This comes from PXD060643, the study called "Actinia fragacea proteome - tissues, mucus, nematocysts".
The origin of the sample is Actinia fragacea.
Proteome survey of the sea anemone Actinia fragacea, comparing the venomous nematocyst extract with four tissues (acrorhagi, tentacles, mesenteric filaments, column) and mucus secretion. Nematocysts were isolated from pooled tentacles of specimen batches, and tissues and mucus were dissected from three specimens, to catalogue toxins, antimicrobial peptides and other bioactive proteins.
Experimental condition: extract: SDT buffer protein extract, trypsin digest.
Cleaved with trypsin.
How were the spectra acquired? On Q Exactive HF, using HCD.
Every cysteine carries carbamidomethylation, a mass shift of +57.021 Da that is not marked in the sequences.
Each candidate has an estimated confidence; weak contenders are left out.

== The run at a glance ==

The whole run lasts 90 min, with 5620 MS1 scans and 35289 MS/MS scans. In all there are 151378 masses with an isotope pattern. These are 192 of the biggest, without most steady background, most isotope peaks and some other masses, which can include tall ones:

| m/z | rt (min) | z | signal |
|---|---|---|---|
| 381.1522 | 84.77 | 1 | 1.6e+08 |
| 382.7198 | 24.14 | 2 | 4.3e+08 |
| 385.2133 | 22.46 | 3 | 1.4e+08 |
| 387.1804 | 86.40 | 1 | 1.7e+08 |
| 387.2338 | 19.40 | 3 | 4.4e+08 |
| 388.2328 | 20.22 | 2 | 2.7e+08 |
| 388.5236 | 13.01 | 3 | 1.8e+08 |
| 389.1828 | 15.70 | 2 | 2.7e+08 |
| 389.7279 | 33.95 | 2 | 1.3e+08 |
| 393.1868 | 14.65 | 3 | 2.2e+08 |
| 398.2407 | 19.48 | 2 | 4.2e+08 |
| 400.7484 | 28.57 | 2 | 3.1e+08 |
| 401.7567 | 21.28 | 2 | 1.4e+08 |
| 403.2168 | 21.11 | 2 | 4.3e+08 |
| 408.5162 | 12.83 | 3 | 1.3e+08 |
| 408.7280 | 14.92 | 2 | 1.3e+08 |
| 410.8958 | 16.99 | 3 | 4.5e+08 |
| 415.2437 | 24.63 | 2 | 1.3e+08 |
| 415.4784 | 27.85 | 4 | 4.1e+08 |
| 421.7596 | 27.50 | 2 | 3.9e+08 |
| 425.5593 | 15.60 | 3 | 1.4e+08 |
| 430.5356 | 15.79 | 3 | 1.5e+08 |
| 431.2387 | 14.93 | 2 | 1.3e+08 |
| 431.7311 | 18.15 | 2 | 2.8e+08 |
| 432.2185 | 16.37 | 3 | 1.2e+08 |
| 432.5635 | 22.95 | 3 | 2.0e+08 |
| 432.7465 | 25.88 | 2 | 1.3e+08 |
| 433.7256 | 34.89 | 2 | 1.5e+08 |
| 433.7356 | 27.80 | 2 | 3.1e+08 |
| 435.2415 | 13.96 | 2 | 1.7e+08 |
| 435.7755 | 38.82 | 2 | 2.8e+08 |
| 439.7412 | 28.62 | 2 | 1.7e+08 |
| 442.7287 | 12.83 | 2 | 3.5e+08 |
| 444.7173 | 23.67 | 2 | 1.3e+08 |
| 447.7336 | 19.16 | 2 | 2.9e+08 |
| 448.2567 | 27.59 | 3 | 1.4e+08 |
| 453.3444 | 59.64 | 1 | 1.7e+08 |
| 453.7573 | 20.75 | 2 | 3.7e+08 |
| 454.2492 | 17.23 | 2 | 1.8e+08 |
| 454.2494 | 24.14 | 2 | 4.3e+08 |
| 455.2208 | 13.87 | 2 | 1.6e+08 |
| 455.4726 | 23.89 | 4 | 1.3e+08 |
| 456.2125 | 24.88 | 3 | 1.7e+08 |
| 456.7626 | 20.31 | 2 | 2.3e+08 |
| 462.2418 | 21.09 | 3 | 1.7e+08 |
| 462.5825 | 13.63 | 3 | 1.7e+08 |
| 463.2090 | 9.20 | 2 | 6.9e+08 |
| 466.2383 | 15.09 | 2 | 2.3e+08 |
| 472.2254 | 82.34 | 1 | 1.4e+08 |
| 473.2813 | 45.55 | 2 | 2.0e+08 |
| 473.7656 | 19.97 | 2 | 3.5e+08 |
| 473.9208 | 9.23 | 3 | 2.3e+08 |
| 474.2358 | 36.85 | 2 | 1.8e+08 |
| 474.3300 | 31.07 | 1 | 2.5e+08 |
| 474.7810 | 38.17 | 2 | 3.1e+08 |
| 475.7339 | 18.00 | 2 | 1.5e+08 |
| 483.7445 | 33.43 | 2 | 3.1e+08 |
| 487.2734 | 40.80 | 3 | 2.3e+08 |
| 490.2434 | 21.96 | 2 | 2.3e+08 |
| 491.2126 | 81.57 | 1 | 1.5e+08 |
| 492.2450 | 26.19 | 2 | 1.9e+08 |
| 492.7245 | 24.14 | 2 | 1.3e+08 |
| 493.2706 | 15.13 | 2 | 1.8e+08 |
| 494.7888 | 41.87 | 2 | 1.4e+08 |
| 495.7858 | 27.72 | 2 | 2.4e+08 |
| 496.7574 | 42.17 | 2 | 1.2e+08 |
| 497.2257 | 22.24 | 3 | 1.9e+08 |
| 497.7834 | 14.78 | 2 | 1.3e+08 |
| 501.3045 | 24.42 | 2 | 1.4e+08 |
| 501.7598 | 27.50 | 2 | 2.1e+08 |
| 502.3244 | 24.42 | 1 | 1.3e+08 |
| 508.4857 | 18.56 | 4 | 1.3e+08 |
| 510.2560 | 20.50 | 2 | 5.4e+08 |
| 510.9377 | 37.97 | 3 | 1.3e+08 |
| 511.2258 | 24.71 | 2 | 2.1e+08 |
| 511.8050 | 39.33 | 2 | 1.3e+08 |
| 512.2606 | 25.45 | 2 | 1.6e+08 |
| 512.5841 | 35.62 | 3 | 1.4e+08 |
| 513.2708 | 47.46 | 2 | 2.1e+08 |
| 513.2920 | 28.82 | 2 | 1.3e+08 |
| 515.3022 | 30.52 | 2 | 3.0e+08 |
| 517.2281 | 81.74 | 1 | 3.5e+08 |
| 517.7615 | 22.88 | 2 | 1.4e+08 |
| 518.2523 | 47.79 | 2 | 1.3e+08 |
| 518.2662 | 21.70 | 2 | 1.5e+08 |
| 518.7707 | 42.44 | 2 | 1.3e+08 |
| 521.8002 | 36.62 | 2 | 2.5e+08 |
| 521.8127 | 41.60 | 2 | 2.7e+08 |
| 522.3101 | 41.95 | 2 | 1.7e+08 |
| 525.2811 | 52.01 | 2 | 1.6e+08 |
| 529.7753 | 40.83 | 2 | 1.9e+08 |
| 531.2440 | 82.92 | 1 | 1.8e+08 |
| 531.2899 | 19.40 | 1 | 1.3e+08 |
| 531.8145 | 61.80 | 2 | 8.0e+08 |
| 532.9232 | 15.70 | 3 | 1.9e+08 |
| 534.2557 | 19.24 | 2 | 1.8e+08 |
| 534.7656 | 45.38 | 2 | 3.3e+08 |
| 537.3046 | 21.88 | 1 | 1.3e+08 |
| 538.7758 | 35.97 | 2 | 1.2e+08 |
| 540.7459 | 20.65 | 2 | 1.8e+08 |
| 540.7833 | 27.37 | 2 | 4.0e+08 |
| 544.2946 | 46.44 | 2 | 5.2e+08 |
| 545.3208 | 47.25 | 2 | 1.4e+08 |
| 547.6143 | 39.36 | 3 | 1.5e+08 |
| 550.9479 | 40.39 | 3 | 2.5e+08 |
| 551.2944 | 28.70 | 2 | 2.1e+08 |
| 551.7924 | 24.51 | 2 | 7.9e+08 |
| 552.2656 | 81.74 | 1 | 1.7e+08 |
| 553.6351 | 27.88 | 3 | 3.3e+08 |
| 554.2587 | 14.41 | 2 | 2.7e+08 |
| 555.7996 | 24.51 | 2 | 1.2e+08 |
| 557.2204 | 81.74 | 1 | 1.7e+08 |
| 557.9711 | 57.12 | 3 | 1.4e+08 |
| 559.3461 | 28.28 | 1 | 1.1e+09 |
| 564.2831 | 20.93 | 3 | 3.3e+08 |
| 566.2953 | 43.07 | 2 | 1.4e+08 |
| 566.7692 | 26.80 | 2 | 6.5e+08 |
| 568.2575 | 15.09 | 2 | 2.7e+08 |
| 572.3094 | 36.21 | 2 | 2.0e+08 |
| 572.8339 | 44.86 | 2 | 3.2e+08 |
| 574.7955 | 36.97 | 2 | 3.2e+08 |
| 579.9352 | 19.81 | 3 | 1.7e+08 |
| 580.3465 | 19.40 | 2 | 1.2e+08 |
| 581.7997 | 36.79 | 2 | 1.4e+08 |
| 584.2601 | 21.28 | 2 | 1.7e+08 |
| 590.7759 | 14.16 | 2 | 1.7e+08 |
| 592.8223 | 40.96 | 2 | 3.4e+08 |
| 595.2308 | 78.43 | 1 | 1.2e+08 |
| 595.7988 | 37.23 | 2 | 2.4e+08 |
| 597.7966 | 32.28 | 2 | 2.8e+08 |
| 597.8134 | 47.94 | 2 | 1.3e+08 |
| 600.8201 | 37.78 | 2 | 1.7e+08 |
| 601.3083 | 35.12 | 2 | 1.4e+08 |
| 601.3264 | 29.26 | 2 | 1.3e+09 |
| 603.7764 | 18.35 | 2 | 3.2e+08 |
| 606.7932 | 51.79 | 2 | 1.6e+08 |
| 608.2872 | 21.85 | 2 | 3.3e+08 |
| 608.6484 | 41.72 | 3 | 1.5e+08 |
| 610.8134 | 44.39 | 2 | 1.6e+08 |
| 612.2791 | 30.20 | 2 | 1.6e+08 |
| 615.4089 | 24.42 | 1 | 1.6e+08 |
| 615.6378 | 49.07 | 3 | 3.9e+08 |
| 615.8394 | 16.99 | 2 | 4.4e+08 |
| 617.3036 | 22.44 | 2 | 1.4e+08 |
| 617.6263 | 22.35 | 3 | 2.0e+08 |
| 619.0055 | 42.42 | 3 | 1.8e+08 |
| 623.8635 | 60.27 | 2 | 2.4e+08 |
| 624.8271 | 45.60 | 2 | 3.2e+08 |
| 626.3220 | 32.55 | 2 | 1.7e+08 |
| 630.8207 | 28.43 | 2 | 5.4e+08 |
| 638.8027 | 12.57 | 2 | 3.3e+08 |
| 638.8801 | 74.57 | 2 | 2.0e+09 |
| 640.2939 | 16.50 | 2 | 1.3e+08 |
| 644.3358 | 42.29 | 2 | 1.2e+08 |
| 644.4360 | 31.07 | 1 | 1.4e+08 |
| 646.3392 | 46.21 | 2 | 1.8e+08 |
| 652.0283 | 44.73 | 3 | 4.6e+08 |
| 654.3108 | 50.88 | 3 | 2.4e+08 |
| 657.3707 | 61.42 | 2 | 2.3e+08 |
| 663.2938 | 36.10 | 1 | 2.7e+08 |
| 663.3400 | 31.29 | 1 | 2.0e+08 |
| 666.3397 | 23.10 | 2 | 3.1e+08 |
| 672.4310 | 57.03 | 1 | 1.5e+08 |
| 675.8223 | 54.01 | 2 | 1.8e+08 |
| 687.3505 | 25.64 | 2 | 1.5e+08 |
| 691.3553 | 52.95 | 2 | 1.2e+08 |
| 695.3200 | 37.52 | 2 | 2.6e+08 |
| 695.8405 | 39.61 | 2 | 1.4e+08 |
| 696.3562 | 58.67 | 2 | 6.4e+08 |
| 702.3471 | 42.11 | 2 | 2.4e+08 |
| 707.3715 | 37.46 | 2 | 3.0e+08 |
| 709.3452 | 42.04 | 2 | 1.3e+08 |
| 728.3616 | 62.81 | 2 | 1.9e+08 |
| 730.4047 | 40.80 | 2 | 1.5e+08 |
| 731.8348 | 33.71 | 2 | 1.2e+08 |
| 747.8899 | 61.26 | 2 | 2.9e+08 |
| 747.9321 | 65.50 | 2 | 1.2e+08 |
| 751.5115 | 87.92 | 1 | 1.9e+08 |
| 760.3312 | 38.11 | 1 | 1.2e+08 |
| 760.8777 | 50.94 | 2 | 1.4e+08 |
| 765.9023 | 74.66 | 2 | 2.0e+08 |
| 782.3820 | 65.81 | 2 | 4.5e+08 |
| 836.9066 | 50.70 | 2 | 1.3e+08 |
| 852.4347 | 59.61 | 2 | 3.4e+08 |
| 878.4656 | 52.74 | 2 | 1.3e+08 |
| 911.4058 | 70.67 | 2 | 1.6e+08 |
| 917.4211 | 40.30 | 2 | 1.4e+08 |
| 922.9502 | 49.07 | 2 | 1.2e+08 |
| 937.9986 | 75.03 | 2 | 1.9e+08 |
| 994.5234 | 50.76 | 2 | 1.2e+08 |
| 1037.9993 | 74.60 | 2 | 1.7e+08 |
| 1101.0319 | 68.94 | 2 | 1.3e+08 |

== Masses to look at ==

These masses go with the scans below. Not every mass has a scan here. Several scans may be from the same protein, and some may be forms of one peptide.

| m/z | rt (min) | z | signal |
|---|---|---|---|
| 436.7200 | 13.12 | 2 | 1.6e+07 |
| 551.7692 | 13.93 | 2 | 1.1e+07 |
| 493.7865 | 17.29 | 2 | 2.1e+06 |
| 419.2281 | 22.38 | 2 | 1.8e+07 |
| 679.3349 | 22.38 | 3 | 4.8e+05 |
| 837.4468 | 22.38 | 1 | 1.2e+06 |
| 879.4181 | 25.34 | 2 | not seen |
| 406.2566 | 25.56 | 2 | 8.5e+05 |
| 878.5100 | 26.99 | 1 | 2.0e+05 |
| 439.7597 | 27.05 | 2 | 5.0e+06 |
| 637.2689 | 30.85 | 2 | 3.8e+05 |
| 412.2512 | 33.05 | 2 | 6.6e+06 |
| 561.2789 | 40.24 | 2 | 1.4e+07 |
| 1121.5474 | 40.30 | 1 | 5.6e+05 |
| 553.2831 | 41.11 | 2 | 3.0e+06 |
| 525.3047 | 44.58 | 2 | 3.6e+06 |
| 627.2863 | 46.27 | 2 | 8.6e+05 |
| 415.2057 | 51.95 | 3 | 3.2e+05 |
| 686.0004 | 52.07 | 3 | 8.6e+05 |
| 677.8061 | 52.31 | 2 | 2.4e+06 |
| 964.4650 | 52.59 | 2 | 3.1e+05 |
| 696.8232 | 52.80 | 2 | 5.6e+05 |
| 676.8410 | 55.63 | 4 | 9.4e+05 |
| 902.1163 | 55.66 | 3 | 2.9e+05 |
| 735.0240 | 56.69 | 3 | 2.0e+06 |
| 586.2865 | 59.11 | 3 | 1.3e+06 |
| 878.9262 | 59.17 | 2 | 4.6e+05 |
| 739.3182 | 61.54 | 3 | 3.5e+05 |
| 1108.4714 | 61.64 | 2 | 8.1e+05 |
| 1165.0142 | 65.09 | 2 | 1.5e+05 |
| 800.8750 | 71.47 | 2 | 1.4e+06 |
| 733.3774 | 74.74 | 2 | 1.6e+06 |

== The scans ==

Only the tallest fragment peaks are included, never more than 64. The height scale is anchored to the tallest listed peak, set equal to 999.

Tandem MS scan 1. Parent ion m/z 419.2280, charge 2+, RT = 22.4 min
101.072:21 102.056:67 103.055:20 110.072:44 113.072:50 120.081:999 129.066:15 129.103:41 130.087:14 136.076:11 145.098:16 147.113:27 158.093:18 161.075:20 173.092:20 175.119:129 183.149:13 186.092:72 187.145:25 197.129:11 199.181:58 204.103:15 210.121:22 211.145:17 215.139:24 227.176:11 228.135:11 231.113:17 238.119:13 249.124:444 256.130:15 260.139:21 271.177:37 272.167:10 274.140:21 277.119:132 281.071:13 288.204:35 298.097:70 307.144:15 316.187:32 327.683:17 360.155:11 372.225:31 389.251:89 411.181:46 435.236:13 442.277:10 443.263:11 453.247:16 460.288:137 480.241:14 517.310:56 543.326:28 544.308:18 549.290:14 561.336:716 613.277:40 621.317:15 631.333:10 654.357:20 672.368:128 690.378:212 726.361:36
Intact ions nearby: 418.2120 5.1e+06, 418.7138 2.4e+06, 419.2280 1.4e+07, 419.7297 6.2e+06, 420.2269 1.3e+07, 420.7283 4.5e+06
Assignment: FETATLR
Probability correct: 99%
Peaks accounted for: 102.056 -> imm(E), 120.081 -> imm(F), 145.098 -> int. TA-CO, 158.093 -> y1-NH3, 173.092 -> int. TA, 175.119 -> y1, 187.145 -> int. TL-CO, 197.129 -> int. TL-H2O, 215.139 -> int. TL, 249.124 -> a2, 256.130 -> int. TAT-H2O, 271.177 -> y2-NH3, 272.167 -> y5-H2O 2+, 274.140 -> int. TAT, 277.119 -> b2, 288.204 -> y2, 360.155 -> b3-H2O, 372.225 -> y3-NH3, 389.251 -> y3, 442.277 -> y4-H2O, 443.263 -> y4-NH3, 460.288 -> y4, 543.326 -> y5-H2O, 544.308 -> y5-NH3, 561.336 -> y5, 672.368 -> y6-H2O, 690.378 -> y6

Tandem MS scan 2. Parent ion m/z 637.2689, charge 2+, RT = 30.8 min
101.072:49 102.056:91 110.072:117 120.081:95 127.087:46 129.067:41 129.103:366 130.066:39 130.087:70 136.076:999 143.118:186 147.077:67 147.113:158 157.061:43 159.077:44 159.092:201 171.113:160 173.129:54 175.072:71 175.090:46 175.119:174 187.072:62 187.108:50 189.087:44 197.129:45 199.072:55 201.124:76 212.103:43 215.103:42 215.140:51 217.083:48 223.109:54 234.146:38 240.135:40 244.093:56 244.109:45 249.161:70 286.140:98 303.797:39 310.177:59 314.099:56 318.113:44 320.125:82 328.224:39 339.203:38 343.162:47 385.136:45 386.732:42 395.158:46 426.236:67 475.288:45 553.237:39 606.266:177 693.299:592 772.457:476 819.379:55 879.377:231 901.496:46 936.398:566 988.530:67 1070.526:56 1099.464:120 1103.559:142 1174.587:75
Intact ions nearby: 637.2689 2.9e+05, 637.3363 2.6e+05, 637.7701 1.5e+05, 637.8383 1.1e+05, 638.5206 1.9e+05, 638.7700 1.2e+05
Assignment: SSYGWSGNMER
Probability correct: 99%
Peaks accounted for: 102.056 -> imm(E), 136.076 -> imm(Y), 147.077 -> a2, 157.061 -> b2-H2O, 159.092 -> imm(W), 175.072 -> b2, 175.119 -> y1, 244.109 -> int. GW, 320.125 -> b3-H2O, 395.158 -> b4, 606.266 -> y5, 693.299 -> y6, 879.377 -> y7, 936.398 -> y8, 1099.464 -> y9

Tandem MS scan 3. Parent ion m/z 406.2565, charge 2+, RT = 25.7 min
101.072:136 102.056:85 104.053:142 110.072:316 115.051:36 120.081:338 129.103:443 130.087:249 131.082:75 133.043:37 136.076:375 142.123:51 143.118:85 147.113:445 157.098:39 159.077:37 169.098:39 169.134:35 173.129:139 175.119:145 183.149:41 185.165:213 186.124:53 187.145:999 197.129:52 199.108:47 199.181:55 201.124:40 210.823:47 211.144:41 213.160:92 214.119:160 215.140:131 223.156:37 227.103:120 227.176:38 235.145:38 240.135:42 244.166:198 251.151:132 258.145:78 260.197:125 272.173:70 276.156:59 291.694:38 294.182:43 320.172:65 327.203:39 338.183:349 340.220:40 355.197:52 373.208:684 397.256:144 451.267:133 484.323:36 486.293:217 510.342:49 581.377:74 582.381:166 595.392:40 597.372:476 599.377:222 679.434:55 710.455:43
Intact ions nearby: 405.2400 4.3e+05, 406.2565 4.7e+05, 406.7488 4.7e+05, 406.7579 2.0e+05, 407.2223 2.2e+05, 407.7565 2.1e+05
Assignment: TISLHLK
Probability correct: 99%
Peaks accounted for: 110.072 -> imm(H), 129.103 -> y1-H2O, 130.087 -> y1-NH3, 147.113 -> y1, 187.145 -> a2, 197.129 -> b2-H2O, 215.140 -> b2, 260.197 -> y2, 320.172 -> int. SLH-H2O, 338.183 -> int. SLH, 397.256 -> y3, 451.267 -> int. ISLH, 510.342 -> y4, 597.372 -> y5, 710.455 -> y6

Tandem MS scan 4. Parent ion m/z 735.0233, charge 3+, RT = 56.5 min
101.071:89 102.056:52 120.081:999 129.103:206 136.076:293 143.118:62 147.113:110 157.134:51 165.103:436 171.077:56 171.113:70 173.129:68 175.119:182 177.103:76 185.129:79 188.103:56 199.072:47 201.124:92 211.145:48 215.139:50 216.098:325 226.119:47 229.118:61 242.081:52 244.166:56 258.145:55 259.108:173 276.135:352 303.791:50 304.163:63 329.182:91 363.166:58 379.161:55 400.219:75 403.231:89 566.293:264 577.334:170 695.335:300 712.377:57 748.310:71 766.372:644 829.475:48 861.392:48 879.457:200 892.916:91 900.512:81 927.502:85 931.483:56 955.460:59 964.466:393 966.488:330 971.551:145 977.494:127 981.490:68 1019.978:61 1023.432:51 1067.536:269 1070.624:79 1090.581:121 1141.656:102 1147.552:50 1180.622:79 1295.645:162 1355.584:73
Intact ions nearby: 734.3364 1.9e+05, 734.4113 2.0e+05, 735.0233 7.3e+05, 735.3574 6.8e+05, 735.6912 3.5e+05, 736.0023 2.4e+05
Assignment: FQSSNSEKDLTSLAEYVER
Probability correct: 99%
Peaks accounted for: 101.071 -> imm(Q), 102.056 -> imm(E), 120.081 -> imm(F), 136.076 -> imm(Y), 157.134 -> int. LA-CO, 173.129 -> int. SL-CO, 175.119 -> y1, 185.129 -> int. LA, 188.103 -> int. QS-CO, 201.124 -> int. SL, 215.139 -> int. LT, 216.098 -> int. QS, 229.118 -> int. DL, 258.145 -> int. EK, 259.108 -> b2-NH3, 276.135 -> b2, 304.163 -> y2, 363.166 -> b3, 403.231 -> y3, 566.293 -> y4, 695.335 -> y5, 712.377 -> y12 2+, 766.372 -> y6, 879.457 -> y7, 955.460 -> y17-H2O 2+, 964.466 -> y17 2+, 966.488 -> y8, 1019.978 -> y18-NH3 2+, 1023.432 -> b9, 1067.536 -> y9, 1180.622 -> y10, 1295.645 -> y11

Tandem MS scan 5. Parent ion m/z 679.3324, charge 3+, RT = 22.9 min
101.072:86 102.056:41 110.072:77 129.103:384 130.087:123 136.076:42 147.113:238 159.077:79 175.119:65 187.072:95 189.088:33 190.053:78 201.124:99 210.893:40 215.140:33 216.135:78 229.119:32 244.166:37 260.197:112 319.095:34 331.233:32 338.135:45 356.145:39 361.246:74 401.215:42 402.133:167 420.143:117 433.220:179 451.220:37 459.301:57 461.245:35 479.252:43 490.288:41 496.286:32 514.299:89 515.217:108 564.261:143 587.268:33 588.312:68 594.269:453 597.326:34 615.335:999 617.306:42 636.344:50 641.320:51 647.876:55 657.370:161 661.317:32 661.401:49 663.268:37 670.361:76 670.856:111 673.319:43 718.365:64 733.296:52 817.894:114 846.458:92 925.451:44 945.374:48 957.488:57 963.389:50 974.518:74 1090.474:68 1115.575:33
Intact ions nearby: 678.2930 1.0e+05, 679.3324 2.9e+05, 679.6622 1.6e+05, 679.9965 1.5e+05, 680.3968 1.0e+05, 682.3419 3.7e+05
Assignment: DASKTDDETVQKEEEAIK
Probability correct: 90%
Peaks accounted for: 101.072 -> imm(Q), 102.056 -> imm(E), 129.103 -> y1-H2O, 130.087 -> y1-NH3, 147.113 -> y1, 159.077 -> a2, 187.072 -> b2, 260.197 -> y2, 331.233 -> y3, 479.252 -> y8-NH3 2+, 617.306 -> y16 3+, 673.319 -> precursor-H2O 3+, 718.365 -> y6, 733.296 -> b7, 817.894 -> y14 2+, 846.458 -> y7, 925.451 -> y16 2+, 945.374 -> b9-H2O, 957.488 -> y8-NH3, 963.389 -> b9, 974.518 -> y8

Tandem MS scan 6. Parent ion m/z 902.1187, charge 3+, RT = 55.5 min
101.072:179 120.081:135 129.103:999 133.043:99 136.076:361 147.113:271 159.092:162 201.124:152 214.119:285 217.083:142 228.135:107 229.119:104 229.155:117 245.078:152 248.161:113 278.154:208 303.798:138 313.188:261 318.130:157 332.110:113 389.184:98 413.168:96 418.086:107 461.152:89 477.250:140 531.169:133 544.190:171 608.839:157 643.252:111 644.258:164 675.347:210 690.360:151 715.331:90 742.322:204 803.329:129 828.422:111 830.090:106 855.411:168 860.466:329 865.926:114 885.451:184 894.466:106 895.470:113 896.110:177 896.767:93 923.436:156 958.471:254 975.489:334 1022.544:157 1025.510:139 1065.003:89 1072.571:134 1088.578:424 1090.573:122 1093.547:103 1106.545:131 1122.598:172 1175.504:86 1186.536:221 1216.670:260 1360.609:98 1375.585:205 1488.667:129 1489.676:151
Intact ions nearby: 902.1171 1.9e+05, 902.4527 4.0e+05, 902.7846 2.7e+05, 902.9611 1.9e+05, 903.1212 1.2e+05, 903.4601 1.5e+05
Assignment: TDDETVQKEEEAIKLDGLNVAQMK
Probability correct: 99%
Peaks accounted for: 101.072 -> imm(Q), 129.103 -> y1-H2O, 147.113 -> y1, 201.124 -> int. TV, 214.119 -> int. NV, 217.083 -> b2, 228.135 -> int. VQ, 229.119 -> int. LD, 245.078 -> int. DE, 278.154 -> y2, 332.110 -> b3, 389.184 -> y3-NH3, 461.152 -> b4, 477.250 -> y4, 544.190 -> b5-H2O, 608.839 -> y11 2+, 643.252 -> b6-H2O, 644.258 -> b11-NH3 2+, 690.360 -> y6, 830.090 -> y22 3+, 860.466 -> y8, 885.451 -> y16-H2O 2+, 894.466 -> y16 2+, 896.110 -> precursor-H2O 3+, 958.471 -> y9-NH3, 975.489 -> y9, 1022.544 -> y18 2+, 1088.578 -> y10, 1122.598 -> y20 2+, 1175.504 -> b10, 1216.670 -> y11, 1375.585 -> b12, 1488.667 -> b13, 1489.676 -> b13 iso1

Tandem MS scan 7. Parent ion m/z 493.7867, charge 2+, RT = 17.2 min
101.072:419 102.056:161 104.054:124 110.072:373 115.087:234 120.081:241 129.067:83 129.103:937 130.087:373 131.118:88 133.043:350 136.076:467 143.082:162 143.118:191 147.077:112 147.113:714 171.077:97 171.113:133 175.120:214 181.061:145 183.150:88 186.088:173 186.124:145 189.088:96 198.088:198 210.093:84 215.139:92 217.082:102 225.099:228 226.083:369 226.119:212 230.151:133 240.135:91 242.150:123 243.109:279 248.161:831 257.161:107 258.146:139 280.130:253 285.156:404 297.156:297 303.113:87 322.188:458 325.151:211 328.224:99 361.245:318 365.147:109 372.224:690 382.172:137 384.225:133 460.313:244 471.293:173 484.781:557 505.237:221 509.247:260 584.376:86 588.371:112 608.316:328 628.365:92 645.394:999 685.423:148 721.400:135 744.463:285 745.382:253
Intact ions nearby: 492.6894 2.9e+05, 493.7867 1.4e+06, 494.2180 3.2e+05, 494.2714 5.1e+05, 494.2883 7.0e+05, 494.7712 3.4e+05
Assignment: QNVAKEGLK
Probability correct: 55%
Peaks accounted for: 101.072 -> a1, 102.056 -> imm(E), 129.103 -> y1-H2O, 130.087 -> y1-NH3, 147.113 -> y1, 225.099 -> b2-H2O, 226.083 -> b2-NH3, 243.109 -> b2, 285.156 -> int. NVA, 325.151 -> b3-NH3, 484.781 -> precursor-H2O 2+, 628.365 -> y6-NH3, 645.394 -> y6, 744.463 -> y7

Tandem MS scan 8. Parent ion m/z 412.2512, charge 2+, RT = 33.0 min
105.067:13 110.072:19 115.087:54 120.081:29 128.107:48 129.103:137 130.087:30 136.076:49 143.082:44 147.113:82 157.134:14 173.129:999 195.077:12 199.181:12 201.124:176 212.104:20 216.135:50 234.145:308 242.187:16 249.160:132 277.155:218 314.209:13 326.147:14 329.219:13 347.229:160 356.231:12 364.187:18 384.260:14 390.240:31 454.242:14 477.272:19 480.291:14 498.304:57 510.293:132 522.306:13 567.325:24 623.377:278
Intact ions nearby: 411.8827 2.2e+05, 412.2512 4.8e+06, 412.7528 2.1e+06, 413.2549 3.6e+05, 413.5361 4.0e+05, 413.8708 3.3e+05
Assignment: SILYISK
Probability correct: 80%
Peaks accounted for: 129.103 -> y1-H2O, 130.087 -> y1-NH3, 136.076 -> imm(Y), 147.113 -> y1, 173.129 -> a2, 201.124 -> b2, 216.135 -> y2-H2O, 234.145 -> y2, 249.160 -> int. LY-CO, 277.155 -> int. LY, 314.209 -> b3, 329.219 -> y3-H2O, 347.229 -> y3, 364.187 -> int. YIS, 390.240 -> int. ILY, 477.272 -> b4, 510.293 -> y4, 623.377 -> y5

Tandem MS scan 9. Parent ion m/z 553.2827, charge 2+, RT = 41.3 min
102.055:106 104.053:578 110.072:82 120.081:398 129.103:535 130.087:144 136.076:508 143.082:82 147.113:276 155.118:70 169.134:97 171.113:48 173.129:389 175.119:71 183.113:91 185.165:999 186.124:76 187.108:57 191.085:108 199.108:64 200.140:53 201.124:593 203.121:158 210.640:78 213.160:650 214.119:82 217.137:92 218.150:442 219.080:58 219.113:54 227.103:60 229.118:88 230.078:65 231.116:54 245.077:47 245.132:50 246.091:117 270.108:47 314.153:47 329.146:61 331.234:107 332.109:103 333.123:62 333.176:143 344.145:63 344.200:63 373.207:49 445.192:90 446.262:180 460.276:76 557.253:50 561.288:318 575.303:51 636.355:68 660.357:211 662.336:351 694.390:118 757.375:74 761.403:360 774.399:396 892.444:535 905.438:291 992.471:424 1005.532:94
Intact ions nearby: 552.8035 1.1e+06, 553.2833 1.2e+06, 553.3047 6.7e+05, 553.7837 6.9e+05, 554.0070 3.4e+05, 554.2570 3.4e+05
Assignment: LSMNVDLDAK
Probability correct: 99%
Peaks accounted for: 104.053 -> imm(M), 129.103 -> y1-H2O, 130.087 -> y1-NH3, 147.113 -> y1, 173.129 -> a2, 183.113 -> b2-H2O, 200.140 -> y2-H2O, 201.124 -> b2, 218.150 -> y2, 314.153 -> b3-H2O, 329.146 -> int. NVD, 333.123 -> int. SMN, 333.176 -> y3, 344.145 -> int. DLD, 446.262 -> y4, 561.288 -> y5, 660.357 -> y6, 757.375 -> y7-NH3, 774.399 -> y7, 905.438 -> y8, 992.471 -> y9
Likely also present: VLMVSDELAK (2+, m/z 552.80): 213.160 -> b2, 331.234 -> y3, 344.200 -> b3, 460.276 -> y4, 575.303 -> y5, 662.336 -> y6, 761.403 -> y7, 892.444 -> y8, 1005.532 -> y9

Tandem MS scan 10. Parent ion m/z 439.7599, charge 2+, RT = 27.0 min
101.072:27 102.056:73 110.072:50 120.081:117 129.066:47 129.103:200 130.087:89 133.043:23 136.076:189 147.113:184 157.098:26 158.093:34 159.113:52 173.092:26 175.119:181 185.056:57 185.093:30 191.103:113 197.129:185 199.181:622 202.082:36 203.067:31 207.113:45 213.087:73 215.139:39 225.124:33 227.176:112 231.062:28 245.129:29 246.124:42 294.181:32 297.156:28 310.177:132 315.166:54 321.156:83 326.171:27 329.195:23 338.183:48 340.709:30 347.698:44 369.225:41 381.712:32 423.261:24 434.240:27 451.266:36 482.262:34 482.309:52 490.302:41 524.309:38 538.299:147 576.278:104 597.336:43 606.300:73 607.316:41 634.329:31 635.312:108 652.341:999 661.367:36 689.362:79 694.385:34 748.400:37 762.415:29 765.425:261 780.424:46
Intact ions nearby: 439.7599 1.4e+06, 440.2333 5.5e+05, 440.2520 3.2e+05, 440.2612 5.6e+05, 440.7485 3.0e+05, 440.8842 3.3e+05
Assignment: IINSLYR
Probability correct: 99%
Peaks accounted for: 136.076 -> imm(Y), 158.093 -> y1-NH3, 175.119 -> y1, 199.181 -> a2, 202.082 -> int. NS, 227.176 -> b2, 297.156 -> int. INS-H2O, 315.166 -> int. INS, 321.156 -> y2-NH3, 338.183 -> y2, 434.240 -> y3-NH3, 451.266 -> y3, 524.309 -> b5-NH3, 538.299 -> y4, 634.329 -> y5-H2O, 635.312 -> y5-NH3, 652.341 -> y5, 748.400 -> y6-NH3, 765.425 -> y6

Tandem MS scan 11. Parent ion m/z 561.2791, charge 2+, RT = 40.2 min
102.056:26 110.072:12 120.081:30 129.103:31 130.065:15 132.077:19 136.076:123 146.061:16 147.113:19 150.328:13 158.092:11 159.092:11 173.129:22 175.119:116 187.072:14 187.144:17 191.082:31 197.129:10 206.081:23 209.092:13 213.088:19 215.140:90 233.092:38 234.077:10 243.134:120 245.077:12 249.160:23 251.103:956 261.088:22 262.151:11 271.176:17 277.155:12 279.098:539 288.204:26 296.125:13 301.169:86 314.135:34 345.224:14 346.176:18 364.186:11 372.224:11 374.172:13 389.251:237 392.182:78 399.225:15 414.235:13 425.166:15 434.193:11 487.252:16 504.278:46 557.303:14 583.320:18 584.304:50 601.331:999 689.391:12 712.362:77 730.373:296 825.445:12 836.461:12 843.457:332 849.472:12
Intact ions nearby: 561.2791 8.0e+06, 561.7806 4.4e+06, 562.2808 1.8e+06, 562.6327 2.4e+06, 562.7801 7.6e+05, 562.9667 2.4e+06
Assignment: DYLEPDTIR
Probability correct: 99%
Peaks accounted for: 102.056 -> imm(E), 136.076 -> imm(Y), 158.092 -> y1-NH3, 175.119 -> y1, 187.144 -> int. TI-CO, 197.129 -> int. TI-H2O, 213.088 -> int. PD, 215.140 -> int. TI, 243.134 -> int. LE, 249.160 -> int. YL-CO, 251.103 -> a2, 261.088 -> b2-H2O, 271.176 -> y2-NH3, 277.155 -> int. YL, 279.098 -> b2, 288.204 -> y2, 296.125 -> int. PDT-H2O, 301.169 -> y5 2+, 314.135 -> int. PDT, 364.186 -> a3, 372.224 -> y3-NH3, 374.172 -> b3-H2O, 389.251 -> y3, 392.182 -> b3, 487.252 -> y4-NH3, 504.278 -> y4, 583.320 -> y5-H2O, 584.304 -> y5-NH3, 601.331 -> y5, 712.362 -> y6-H2O, 730.373 -> y6, 825.445 -> y7-H2O, 843.457 -> y7

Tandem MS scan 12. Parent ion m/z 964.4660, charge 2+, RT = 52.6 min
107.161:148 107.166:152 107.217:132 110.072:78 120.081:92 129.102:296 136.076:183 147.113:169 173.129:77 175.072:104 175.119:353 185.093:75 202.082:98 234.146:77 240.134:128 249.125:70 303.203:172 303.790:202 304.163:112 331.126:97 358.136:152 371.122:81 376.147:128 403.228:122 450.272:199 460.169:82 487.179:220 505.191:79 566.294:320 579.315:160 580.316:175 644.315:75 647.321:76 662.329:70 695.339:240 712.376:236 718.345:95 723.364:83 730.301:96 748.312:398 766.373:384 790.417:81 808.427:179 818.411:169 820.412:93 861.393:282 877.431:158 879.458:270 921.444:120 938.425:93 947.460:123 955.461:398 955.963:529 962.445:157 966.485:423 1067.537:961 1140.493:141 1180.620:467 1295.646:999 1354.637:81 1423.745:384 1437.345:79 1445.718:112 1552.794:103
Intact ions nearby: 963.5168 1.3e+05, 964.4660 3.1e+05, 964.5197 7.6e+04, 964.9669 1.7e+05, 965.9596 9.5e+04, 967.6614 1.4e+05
Compared with scan 4, this peptide measures about 275.13 Da lighter. The peaks in common include that scan's y5, y6, y7, y8, y9, y10, y11 and y12 2+. Shifted by that mass: that scan's b9 to 748.312 (b7 here).
Assignment: SSNSEKDLTSLAEYVER
Probability correct: 99%
Peaks accounted for: 136.076 -> imm(Y), 175.072 -> b2, 175.119 -> y1, 202.082 -> int. SN, 304.163 -> y2, 331.126 -> int. NSE, 358.136 -> b4-H2O, 376.147 -> b4, 403.228 -> y3, 487.179 -> b5-H2O, 505.191 -> b5, 566.294 -> y4, 695.339 -> y5, 712.376 -> y12 2+, 730.301 -> b7-H2O, 748.312 -> b7, 766.373 -> y6, 820.412 -> y14 2+, 861.393 -> b8, 877.431 -> y15 2+, 879.458 -> y7, 955.461 -> precursor-H2O 2+, 955.963 -> precursor-NH3 2+, 962.445 -> b9, 966.485 -> y8, 1067.537 -> y9, 1180.620 -> y10, 1295.646 -> y11, 1423.745 -> y12, 1552.794 -> y13

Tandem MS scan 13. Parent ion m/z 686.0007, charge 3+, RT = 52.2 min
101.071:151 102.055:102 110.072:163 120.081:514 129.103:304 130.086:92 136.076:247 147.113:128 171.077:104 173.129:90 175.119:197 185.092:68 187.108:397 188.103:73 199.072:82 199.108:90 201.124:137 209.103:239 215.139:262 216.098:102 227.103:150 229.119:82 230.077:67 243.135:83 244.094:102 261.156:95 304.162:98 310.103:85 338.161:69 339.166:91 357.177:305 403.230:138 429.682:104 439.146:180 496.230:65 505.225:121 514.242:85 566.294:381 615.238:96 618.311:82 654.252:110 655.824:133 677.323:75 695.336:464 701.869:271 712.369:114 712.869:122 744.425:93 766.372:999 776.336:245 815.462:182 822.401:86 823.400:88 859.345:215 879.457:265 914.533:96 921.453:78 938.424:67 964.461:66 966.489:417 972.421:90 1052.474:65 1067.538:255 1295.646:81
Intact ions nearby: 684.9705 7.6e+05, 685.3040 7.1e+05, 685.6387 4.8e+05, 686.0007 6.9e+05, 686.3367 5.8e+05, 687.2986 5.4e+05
Compared with scan 12, this peptide measures about 128.06 Da heavier. The peaks in common include scan 12's y4, y5, y6, y7, y8, y9, y11 and y12 2+.
Assignment: QSSNSEKDLTSLAEYVER
Probability correct: 99%
Peaks accounted for: 101.071 -> a1, 102.055 -> imm(E), 136.076 -> imm(Y), 173.129 -> int. SL-CO, 175.119 -> y1, 188.103 -> a2, 199.072 -> b2-NH3, 201.124 -> int. SL, 215.139 -> int. LT, 216.098 -> b2, 229.119 -> int. DL, 304.162 -> y2, 339.166 -> y5-H2O 2+, 403.230 -> y3, 429.682 -> b8-H2O 2+, 566.294 -> y4, 615.238 -> b6-H2O, 677.323 -> y5-H2O, 695.336 -> y5, 712.369 -> y12 2+, 712.869 -> y12 2+ iso1, 766.372 -> y6, 859.345 -> b8-NH3, 879.457 -> y7, 964.461 -> y17 2+, 966.489 -> y8, 972.421 -> b9-NH3, 1067.538 -> y9, 1295.646 -> y11

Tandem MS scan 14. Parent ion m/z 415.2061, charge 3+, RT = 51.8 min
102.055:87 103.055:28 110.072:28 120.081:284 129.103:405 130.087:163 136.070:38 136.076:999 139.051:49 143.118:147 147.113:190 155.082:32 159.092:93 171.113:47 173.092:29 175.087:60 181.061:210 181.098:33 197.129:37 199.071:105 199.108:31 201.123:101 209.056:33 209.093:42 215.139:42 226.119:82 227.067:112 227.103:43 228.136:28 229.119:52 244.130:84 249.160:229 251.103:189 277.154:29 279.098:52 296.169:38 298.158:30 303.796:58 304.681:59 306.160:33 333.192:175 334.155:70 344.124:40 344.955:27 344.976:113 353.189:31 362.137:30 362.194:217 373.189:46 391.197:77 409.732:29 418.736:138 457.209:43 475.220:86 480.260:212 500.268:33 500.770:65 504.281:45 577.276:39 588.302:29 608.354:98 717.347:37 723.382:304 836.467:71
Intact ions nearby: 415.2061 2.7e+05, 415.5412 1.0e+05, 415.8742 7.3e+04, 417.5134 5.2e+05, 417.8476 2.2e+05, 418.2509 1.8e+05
Assignment: EDYIDKFWK
Probability correct: 99%
Peaks accounted for: 102.055 -> a1, 120.081 -> imm(F), 129.103 -> y1-H2O, 130.087 -> y1-NH3, 136.076 -> imm(Y), 147.113 -> y1, 159.092 -> imm(W), 201.123 -> int. ID-CO, 227.067 -> b2-H2O, 229.119 -> int. ID, 244.130 -> int. DK, 249.160 -> int. YI-CO, 251.103 -> int. DY-CO, 277.154 -> int. YI, 279.098 -> int. DY, 296.169 -> y4-NH3 2+, 304.681 -> y4 2+, 306.160 -> int. FW-CO, 333.192 -> y2, 334.155 -> int. FW, 353.189 -> y5-H2O 2+, 362.194 -> y5 2+, 391.197 -> int. DKF, 409.732 -> y6-H2O 2+, 418.736 -> y6 2+, 480.260 -> y3, 500.268 -> y7 2+, 504.281 -> int. IDKF, 577.276 -> int. DKFW, 608.354 -> y4, 723.382 -> y5, 836.467 -> y6

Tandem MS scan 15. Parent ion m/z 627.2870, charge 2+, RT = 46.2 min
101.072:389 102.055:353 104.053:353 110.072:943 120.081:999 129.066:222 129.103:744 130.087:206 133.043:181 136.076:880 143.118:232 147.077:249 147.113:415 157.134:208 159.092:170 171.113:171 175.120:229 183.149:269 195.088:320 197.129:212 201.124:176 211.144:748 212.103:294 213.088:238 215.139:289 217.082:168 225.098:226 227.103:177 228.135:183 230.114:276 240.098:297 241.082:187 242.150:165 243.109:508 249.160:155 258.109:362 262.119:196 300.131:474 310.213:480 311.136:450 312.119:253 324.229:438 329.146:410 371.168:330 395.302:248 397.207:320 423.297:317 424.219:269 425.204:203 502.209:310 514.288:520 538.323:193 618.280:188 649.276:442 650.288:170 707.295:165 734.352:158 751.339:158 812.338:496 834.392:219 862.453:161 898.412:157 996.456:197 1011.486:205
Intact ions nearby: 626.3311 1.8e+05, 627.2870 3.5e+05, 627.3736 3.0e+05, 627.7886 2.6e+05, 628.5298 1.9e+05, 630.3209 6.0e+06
Assignment: QEAIYFMAGHS
Probability correct: 99%
Peaks accounted for: 101.072 -> a1, 102.055 -> imm(E), 104.053 -> imm(M), 110.072 -> imm(H), 120.081 -> imm(F), 129.066 -> int. AG, 136.076 -> imm(Y), 195.088 -> int. GH, 225.098 -> y2-H2O, 230.114 -> a2, 240.098 -> b2-H2O, 241.082 -> b2-NH3, 243.109 -> y2, 258.109 -> b2, 300.131 -> y3, 311.136 -> b3-H2O, 312.119 -> b3-NH3, 329.146 -> b3, 371.168 -> y4, 424.219 -> b4-H2O, 425.204 -> b4-NH3, 502.209 -> y5, 618.280 -> precursor-H2O 2+, 649.276 -> y6, 734.352 -> b6-H2O, 812.338 -> y7, 996.456 -> y9

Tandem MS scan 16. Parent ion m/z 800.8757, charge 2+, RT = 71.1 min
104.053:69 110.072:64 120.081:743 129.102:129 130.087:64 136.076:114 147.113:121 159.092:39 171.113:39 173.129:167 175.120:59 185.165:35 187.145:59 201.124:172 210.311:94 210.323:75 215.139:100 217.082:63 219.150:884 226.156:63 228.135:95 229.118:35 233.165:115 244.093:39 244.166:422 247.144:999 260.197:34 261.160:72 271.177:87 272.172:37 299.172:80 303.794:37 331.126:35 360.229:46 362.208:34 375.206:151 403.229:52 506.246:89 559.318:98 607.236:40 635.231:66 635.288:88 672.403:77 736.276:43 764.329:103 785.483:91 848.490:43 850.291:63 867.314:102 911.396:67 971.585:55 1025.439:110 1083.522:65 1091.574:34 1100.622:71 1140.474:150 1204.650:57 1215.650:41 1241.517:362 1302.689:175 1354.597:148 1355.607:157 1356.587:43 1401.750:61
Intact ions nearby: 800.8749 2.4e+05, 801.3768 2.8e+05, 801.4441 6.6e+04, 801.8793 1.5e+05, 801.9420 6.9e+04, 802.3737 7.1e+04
Assignment: VFITDNFEEMMPK
Probability correct: 99%
Peaks accounted for: 104.053 -> imm(M), 120.081 -> imm(F), 129.102 -> y1-H2O, 130.087 -> y1-NH3, 147.113 -> y1, 187.145 -> int. IT-CO, 215.139 -> int. IT, 217.082 -> int. TD, 219.150 -> a2, 226.156 -> y2-H2O, 233.165 -> int. FI-CO, 244.166 -> y2, 247.144 -> b2, 261.160 -> int. FI, 331.126 -> int. TDN, 360.229 -> b3, 362.208 -> int. FIT, 375.206 -> y3, 506.246 -> y4, 635.288 -> y5, 764.329 -> y6, 911.396 -> y7, 1025.439 -> y8, 1140.474 -> y9, 1241.517 -> y10, 1354.597 -> y11, 1355.607 -> y11 iso1

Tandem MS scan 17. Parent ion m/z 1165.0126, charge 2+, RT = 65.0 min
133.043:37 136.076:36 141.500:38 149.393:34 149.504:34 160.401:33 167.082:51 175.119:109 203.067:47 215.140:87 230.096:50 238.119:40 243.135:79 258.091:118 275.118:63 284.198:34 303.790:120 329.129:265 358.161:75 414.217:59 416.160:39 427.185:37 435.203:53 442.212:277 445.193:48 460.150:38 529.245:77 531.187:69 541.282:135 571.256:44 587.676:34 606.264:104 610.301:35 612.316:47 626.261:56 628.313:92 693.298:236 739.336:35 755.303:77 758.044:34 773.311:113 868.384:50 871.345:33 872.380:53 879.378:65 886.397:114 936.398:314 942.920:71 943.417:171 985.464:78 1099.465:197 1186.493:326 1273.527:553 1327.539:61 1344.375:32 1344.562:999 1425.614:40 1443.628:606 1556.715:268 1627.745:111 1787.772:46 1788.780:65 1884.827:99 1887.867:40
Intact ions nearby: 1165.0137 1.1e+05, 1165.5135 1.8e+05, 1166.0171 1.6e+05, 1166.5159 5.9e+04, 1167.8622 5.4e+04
Relative to scan 2, the neutral mass is about 1055.49 Da heavier. The peaks in common include that scan's y1, y5, y6, y7, y8 and y9.
Assignment: LEDSPCALVASSYGWSGNMER
Probability correct: 99%
Peaks accounted for: 133.043 -> imm(C(cam)), 136.076 -> imm(Y), 175.119 -> y1, 203.067 -> int. DS, 215.140 -> a2, 230.096 -> int. PC-CO, 243.135 -> b2, 258.091 -> int. PC, 284.198 -> int. ALV, 329.129 -> int. PCA, 358.161 -> b3, 416.160 -> int. SPCA, 427.185 -> b4-H2O, 435.203 -> y3, 442.212 -> int. PCAL, 445.193 -> b4, 460.150 -> int. DSPC, 541.282 -> int. PCALV, 606.264 -> y5, 612.316 -> int. PCALVA, 693.298 -> y6, 755.303 -> b7-H2O, 773.311 -> b7, 868.384 -> b8-H2O, 879.378 -> y7, 886.397 -> b8, 936.398 -> y8, 942.920 -> y17 2+, 985.464 -> b9, 1099.465 -> y9, 1186.493 -> y10, 1273.527 -> y11, 1327.539 -> y12-NH3, 1344.562 -> y12, 1425.614 -> y13-H2O, 1443.628 -> y13, 1556.715 -> y14, 1627.745 -> y15, 1787.772 -> y16, 1788.780 -> y16 iso1, 1884.827 -> y17

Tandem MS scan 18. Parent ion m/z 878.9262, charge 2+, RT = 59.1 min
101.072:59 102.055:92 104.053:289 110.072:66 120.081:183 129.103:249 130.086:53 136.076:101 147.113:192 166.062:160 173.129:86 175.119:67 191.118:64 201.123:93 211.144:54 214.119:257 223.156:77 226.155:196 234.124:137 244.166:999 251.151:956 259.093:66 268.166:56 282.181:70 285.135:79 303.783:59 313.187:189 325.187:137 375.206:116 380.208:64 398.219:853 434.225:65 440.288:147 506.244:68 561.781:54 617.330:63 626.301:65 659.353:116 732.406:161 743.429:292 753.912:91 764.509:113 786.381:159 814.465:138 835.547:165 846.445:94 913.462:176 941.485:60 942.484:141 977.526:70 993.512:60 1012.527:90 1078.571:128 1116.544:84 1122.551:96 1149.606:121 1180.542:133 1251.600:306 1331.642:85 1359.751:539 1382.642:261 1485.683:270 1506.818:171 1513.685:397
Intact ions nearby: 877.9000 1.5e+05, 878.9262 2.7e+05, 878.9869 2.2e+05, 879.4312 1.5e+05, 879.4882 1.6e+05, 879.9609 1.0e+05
Against scan 16, this peptide measures about 156.10 Da heavier. The peaks in common include that scan's y1, y2, y3 and y4.
Assignment: RVFITDNFEEMMPK
Probability correct: 99%
Peaks accounted for: 102.055 -> imm(E), 104.053 -> imm(M), 120.081 -> imm(F), 129.103 -> y1-H2O, 130.086 -> y1-NH3, 147.113 -> y1, 226.155 -> y2-H2O, 244.166 -> y2, 375.206 -> y3, 506.244 -> y4, 561.781 -> b9 2+, 626.301 -> b10 2+, 732.406 -> b6, 846.445 -> b7, 993.512 -> b8, 1122.551 -> b9, 1251.600 -> b10, 1382.642 -> b11, 1485.683 -> a12, 1513.685 -> b12

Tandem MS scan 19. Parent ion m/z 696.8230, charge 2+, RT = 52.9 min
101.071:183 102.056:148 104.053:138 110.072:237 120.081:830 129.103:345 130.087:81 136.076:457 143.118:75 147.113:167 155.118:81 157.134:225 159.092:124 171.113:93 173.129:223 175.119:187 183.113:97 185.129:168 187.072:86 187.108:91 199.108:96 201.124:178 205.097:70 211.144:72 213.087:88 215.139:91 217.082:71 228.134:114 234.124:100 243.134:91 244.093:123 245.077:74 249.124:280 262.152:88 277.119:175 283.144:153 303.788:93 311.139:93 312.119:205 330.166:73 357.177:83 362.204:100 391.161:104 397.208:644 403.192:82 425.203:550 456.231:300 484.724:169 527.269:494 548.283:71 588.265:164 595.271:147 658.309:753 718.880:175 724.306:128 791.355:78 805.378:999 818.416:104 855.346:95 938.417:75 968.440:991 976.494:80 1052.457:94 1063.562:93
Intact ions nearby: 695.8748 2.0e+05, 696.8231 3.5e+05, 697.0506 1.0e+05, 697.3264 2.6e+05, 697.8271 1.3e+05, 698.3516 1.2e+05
Assignment: (-17.03)-QEAIYFMAGHSR
Probability correct: 99%
Peaks accounted for: 101.071 -> imm(Q), 102.056 -> imm(E), 104.053 -> imm(M), 110.072 -> imm(H), 120.081 -> imm(F), 136.076 -> imm(Y), 157.134 -> int. AI-CO, 175.119 -> y1, 185.129 -> int. AI, 213.087 -> a2, 262.152 -> y2, 283.144 -> int. YF-CO, 311.139 -> int. YF, 312.119 -> b3, 397.208 -> a4, 403.192 -> y7 2+, 425.203 -> b4, 456.231 -> y4, 484.724 -> y8 2+, 527.269 -> y5, 588.265 -> b5, 658.309 -> y6, 805.378 -> y7, 968.440 -> y8

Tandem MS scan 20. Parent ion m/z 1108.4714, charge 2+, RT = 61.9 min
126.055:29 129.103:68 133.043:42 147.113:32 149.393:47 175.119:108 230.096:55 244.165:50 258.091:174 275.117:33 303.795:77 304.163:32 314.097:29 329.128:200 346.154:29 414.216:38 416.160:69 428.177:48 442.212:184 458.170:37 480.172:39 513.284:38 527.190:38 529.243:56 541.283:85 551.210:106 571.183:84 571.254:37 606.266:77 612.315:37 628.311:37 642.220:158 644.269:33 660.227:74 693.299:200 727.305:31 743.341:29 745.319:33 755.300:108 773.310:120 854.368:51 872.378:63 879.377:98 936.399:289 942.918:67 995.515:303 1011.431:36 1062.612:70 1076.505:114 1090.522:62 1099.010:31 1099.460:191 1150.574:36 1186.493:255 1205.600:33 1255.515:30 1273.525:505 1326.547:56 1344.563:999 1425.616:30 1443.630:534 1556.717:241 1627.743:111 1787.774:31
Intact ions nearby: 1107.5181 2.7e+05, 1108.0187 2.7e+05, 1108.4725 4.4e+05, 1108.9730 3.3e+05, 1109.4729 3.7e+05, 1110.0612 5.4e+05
Relative to scan 17, the neutral mass is about 113.08 Da lighter. Recurring here: that scan's y10, y11, y12, y13, y14, y15, y16 and y17 2+. Shifted by that mass: that scan's b7 to 660.227 (b6 here), b8 to 773.310 (b7 here), b9 to 872.378 (b8 here).
Assignment: EDSPCALVASSYGWSGNMER
Probability correct: 99%
Peaks accounted for: 133.043 -> imm(C(cam)), 175.119 -> y1, 230.096 -> int. PC-CO, 258.091 -> int. PC, 304.163 -> y2, 314.097 -> b3-H2O, 329.128 -> int. PCA, 416.160 -> int. SPCA, 442.212 -> int. PCAL, 541.283 -> int. PCALV, 571.183 -> b5-H2O, 606.266 -> y5, 612.315 -> int. PCALVA, 642.220 -> b6-H2O, 660.227 -> b6, 693.299 -> y6, 745.319 -> a7, 755.300 -> b7-H2O, 773.310 -> b7, 854.368 -> b8-H2O, 872.378 -> b8, 879.377 -> y7, 936.399 -> y8, 942.918 -> y17 2+, 1099.460 -> y9, 1186.493 -> y10, 1255.515 -> y11-H2O, 1273.525 -> y11, 1326.547 -> y12-H2O, 1344.563 -> y12, 1425.616 -> y13-H2O, 1443.630 -> y13, 1556.717 -> y14, 1627.743 -> y15, 1787.774 -> y16

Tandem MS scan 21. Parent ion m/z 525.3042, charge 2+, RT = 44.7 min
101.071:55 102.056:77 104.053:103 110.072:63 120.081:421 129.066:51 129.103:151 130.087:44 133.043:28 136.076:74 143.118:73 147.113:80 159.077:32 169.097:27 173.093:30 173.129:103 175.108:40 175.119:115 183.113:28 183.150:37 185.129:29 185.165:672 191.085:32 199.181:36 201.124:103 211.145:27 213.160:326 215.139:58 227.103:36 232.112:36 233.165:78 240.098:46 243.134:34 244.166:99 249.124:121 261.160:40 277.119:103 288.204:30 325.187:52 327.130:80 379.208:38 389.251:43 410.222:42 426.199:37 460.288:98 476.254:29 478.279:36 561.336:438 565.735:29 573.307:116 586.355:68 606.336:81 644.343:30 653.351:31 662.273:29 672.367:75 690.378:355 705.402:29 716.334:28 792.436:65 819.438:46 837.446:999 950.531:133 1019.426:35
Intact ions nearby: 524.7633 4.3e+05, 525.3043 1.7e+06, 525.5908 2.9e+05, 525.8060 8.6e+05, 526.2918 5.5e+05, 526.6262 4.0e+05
Compared with scan 1, this peptide measures about 212.15 Da heavier. Recurring here: that scan's y1, y2, y3, y4, y5 and y6.
Assignment: VLFETATLR
Probability correct: 99%
Peaks accounted for: 102.056 -> imm(E), 120.081 -> imm(F), 173.093 -> int. TA, 175.119 -> y1, 185.165 -> a2, 213.160 -> b2, 215.139 -> int. TL, 233.165 -> int. LF-CO, 249.124 -> int. FE-CO, 261.160 -> int. LF, 277.119 -> int. FE, 288.204 -> y2, 389.251 -> y3, 410.222 -> y7-H2O 2+, 460.288 -> y4, 561.336 -> y5, 672.367 -> y6-H2O, 690.378 -> y6, 819.438 -> y7-H2O, 837.446 -> y7, 950.531 -> y8

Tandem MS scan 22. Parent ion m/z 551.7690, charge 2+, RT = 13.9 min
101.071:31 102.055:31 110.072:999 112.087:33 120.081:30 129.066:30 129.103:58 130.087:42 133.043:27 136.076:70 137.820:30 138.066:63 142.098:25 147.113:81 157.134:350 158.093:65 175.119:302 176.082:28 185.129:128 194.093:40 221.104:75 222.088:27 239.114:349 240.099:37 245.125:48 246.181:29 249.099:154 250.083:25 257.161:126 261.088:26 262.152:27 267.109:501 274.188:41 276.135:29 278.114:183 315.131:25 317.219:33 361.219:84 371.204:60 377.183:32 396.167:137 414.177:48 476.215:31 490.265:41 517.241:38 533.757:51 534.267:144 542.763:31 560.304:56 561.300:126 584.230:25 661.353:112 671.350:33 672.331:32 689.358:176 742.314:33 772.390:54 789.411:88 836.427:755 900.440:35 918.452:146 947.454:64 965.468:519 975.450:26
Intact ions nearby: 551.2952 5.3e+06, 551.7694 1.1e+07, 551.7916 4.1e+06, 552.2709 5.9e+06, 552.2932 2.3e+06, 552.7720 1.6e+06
Assignment: HEFQAEVSR
Probability correct: 99%
Peaks accounted for: 101.071 -> imm(Q), 102.055 -> imm(E), 110.072 -> imm(H), 112.087 -> imm(R-NH3), 120.081 -> imm(F), 158.093 -> y1-NH3, 175.119 -> y1, 239.114 -> a2, 245.125 -> y2-NH3, 249.099 -> b2-H2O, 262.152 -> y2, 267.109 -> b2, 276.135 -> int. FQ, 361.219 -> y3, 396.167 -> b3-H2O, 414.177 -> b3, 476.215 -> int. EFQA, 490.265 -> y4, 542.763 -> precursor-H2O 2+, 561.300 -> y5, 671.350 -> y6-H2O, 672.331 -> y6-NH3, 689.358 -> y6, 742.314 -> b6, 836.427 -> y7, 947.454 -> y8-H2O, 965.468 -> y8

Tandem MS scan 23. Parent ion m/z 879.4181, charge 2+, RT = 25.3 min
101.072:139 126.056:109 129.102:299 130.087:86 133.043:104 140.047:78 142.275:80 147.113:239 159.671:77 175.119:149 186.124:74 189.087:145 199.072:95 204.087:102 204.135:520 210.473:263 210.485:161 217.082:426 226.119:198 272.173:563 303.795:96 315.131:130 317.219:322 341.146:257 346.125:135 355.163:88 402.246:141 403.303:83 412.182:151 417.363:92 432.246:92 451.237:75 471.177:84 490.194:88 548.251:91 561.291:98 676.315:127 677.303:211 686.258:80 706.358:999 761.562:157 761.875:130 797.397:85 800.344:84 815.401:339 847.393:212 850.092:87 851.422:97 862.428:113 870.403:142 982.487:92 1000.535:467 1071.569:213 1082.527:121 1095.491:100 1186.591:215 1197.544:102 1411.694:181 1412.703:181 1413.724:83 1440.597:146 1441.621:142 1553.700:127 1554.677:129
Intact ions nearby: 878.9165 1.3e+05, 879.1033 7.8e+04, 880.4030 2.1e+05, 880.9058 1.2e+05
Assignment: SEEPQDAPKVDEDIGK at M+1
Probability correct: 99%
Peaks accounted for: 101.072 -> imm(Q), 129.102 -> y1-H2O, 130.087 -> y1-NH3, 147.113 -> y1, 186.124 -> y2-H2O, 189.087 -> a2, 199.072 -> b2-H2O, 204.135 -> y2, 217.082 -> b2, 226.119 -> int. PQ, 315.131 -> int. QDA, 317.219 -> y3, 341.146 -> int. PQD, 346.125 -> b3, 355.163 -> int. EPQ, 412.182 -> int. PQDA, 432.246 -> y4, 561.291 -> y5, 676.315 -> y6, 686.258 -> b6, 706.358 -> y13 2+, 761.875 -> y14-H2O 2+, 870.403 -> precursor-NH3 2+, 1000.535 -> y9, 1071.569 -> y10, 1186.591 -> y11, 1553.700 -> b14

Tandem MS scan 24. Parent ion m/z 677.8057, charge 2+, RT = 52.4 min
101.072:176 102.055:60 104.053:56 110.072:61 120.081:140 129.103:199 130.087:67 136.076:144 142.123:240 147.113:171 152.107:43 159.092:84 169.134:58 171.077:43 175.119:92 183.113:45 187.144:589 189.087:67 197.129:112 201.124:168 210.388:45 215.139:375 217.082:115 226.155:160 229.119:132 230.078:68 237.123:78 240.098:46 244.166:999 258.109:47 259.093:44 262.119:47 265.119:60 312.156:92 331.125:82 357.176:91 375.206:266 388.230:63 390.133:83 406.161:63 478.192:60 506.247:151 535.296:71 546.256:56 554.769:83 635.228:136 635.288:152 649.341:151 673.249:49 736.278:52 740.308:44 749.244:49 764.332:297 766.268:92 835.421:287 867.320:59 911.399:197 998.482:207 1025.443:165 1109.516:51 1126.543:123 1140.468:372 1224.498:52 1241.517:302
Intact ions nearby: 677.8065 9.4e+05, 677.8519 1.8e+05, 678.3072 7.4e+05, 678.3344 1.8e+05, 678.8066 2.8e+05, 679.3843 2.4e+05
Against scan 16, the neutral mass is about 246.14 Da lighter. The peaks in common include scan 16's y3, y4, y5, y6, y7, y8, y9 and y10.
Assignment: ITDNFEEMMPK
Probability correct: 99%
Peaks accounted for: 102.055 -> imm(E), 104.053 -> imm(M), 120.081 -> imm(F), 129.103 -> y1-H2O, 130.087 -> y1-NH3, 147.113 -> y1, 187.144 -> a2, 189.087 -> int. TD-CO, 197.129 -> b2-H2O, 215.139 -> b2, 217.082 -> int. TD, 226.155 -> y2-H2O, 230.078 -> int. DN, 244.166 -> y2, 259.093 -> int. EE, 262.119 -> int. NF, 312.156 -> b3-H2O, 331.125 -> int. TDN, 375.206 -> y3, 390.133 -> int. EEM, 406.161 -> int. FEE, 478.192 -> int. TDNF, 506.247 -> y4, 635.288 -> y5, 764.332 -> y6, 911.399 -> y7, 1025.443 -> y8, 1140.468 -> y9, 1224.498 -> y10-NH3, 1241.517 -> y10

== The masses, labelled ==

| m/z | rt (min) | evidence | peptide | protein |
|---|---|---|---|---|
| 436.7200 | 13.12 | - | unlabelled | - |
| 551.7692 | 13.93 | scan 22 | HEFQAEVSR | Endoplasmin-like (A0A6P8IX34) |
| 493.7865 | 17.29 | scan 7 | QNVAKEGLK (uncertain) | Endoplasmin-like (A0A6P8IX34), if the peptide is right |
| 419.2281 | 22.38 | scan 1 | FETATLR | Endoplasmin-like (A0A6P8IX34) |
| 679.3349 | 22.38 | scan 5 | DASKTDDETVQKEEEAIK | Endoplasmin-like (A0A6P8IX34) |
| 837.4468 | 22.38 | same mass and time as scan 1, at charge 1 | FETATLR | Endoplasmin-like (A0A6P8IX34) |
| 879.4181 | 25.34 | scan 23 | SEEPQDAPKVDEDIGK at M+1 | Endoplasmin-like (A0A6P8IX34) |
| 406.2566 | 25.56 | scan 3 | TISLHLK | Endoplasmin-like (A0A6P8IX34) |
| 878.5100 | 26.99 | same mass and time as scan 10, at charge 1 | IINSLYR | Endoplasmin-like (A0A6P8IX34) |
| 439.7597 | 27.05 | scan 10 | IINSLYR | Endoplasmin-like (A0A6P8IX34) |
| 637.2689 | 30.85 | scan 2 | SSYGWSGNMER | Endoplasmin-like (A0A6P8IX34) |
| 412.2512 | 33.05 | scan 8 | SILYISK (uncertain) | Endoplasmin-like (A0A6P8IX34), if the peptide is right |
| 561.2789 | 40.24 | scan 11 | DYLEPDTIR | Endoplasmin-like (A0A6P8IX34) |
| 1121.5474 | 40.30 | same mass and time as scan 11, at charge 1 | DYLEPDTIR | Endoplasmin-like (A0A6P8IX34) |
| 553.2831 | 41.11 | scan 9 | LSMNVDLDAK | Endoplasmin-like (A0A6P8IX34) |
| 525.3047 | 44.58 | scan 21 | VLFETATLR | Endoplasmin-like (A0A6P8IX34) |
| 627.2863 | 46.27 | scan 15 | QEAIYFMAGHS | Endoplasmin-like (A0A6P8IX34) |
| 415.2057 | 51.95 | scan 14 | EDYIDKFWK | Endoplasmin-like (A0A6P8IX34) |
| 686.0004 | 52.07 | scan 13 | QSSNSEKDLTSLAEYVER | Endoplasmin-like (A0A6P8IX34) |
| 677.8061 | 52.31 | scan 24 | ITDNFEEMMPK | Endoplasmin-like (A0A6P8IX34) |
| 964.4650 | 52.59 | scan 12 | SSNSEKDLTSLAEYVER | Endoplasmin-like (A0A6P8IX34) |
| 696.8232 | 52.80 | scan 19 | (-17.03)-QEAIYFMAGHSR | Endoplasmin-like (A0A6P8IX34) |
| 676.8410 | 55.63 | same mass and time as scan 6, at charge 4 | TDDETVQKEEEAIKLDGLNVAQMK | Endoplasmin-like (A0A6P8IX34) |
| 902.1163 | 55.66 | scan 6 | TDDETVQKEEEAIKLDGLNVAQMK | Endoplasmin-like (A0A6P8IX34) |
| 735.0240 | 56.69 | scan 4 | FQSSNSEKDLTSLAEYVER | Endoplasmin-like (A0A6P8IX34) |
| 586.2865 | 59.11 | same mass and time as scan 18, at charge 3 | RVFITDNFEEMMPK | Endoplasmin-like (A0A6P8IX34) |
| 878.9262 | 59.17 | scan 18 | RVFITDNFEEMMPK | Endoplasmin-like (A0A6P8IX34) |
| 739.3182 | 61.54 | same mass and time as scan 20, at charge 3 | EDSPCALVASSYGWSGNMER | Endoplasmin-like (A0A6P8IX34) |
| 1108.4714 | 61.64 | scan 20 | EDSPCALVASSYGWSGNMER | Endoplasmin-like (A0A6P8IX34) |
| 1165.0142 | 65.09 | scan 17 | LEDSPCALVASSYGWSGNMER | Endoplasmin-like (A0A6P8IX34) |
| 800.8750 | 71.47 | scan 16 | VFITDNFEEMMPK | Endoplasmin-like (A0A6P8IX34) |
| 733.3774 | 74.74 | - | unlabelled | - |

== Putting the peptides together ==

- Scans 1, 2, 3, 4, 5, 6, 9, 10, 11, 12, 13, 14, 15, 16, 17, 18, 19, 20, 21, 22, 23 and 24: 22 peptides of Endoplasmin-like (LOC116304863, A0A6P8IX34, Actinia tenebrosa). These scans cover residues 29-44, 47-74, 83-91, 96-102, 254-260, 265-273, 451-464, 514-522, 548-566, 571-582, 677-697, 753-761 and 782-791 of its 859 residues. Scans 7 and 8 may belong here too.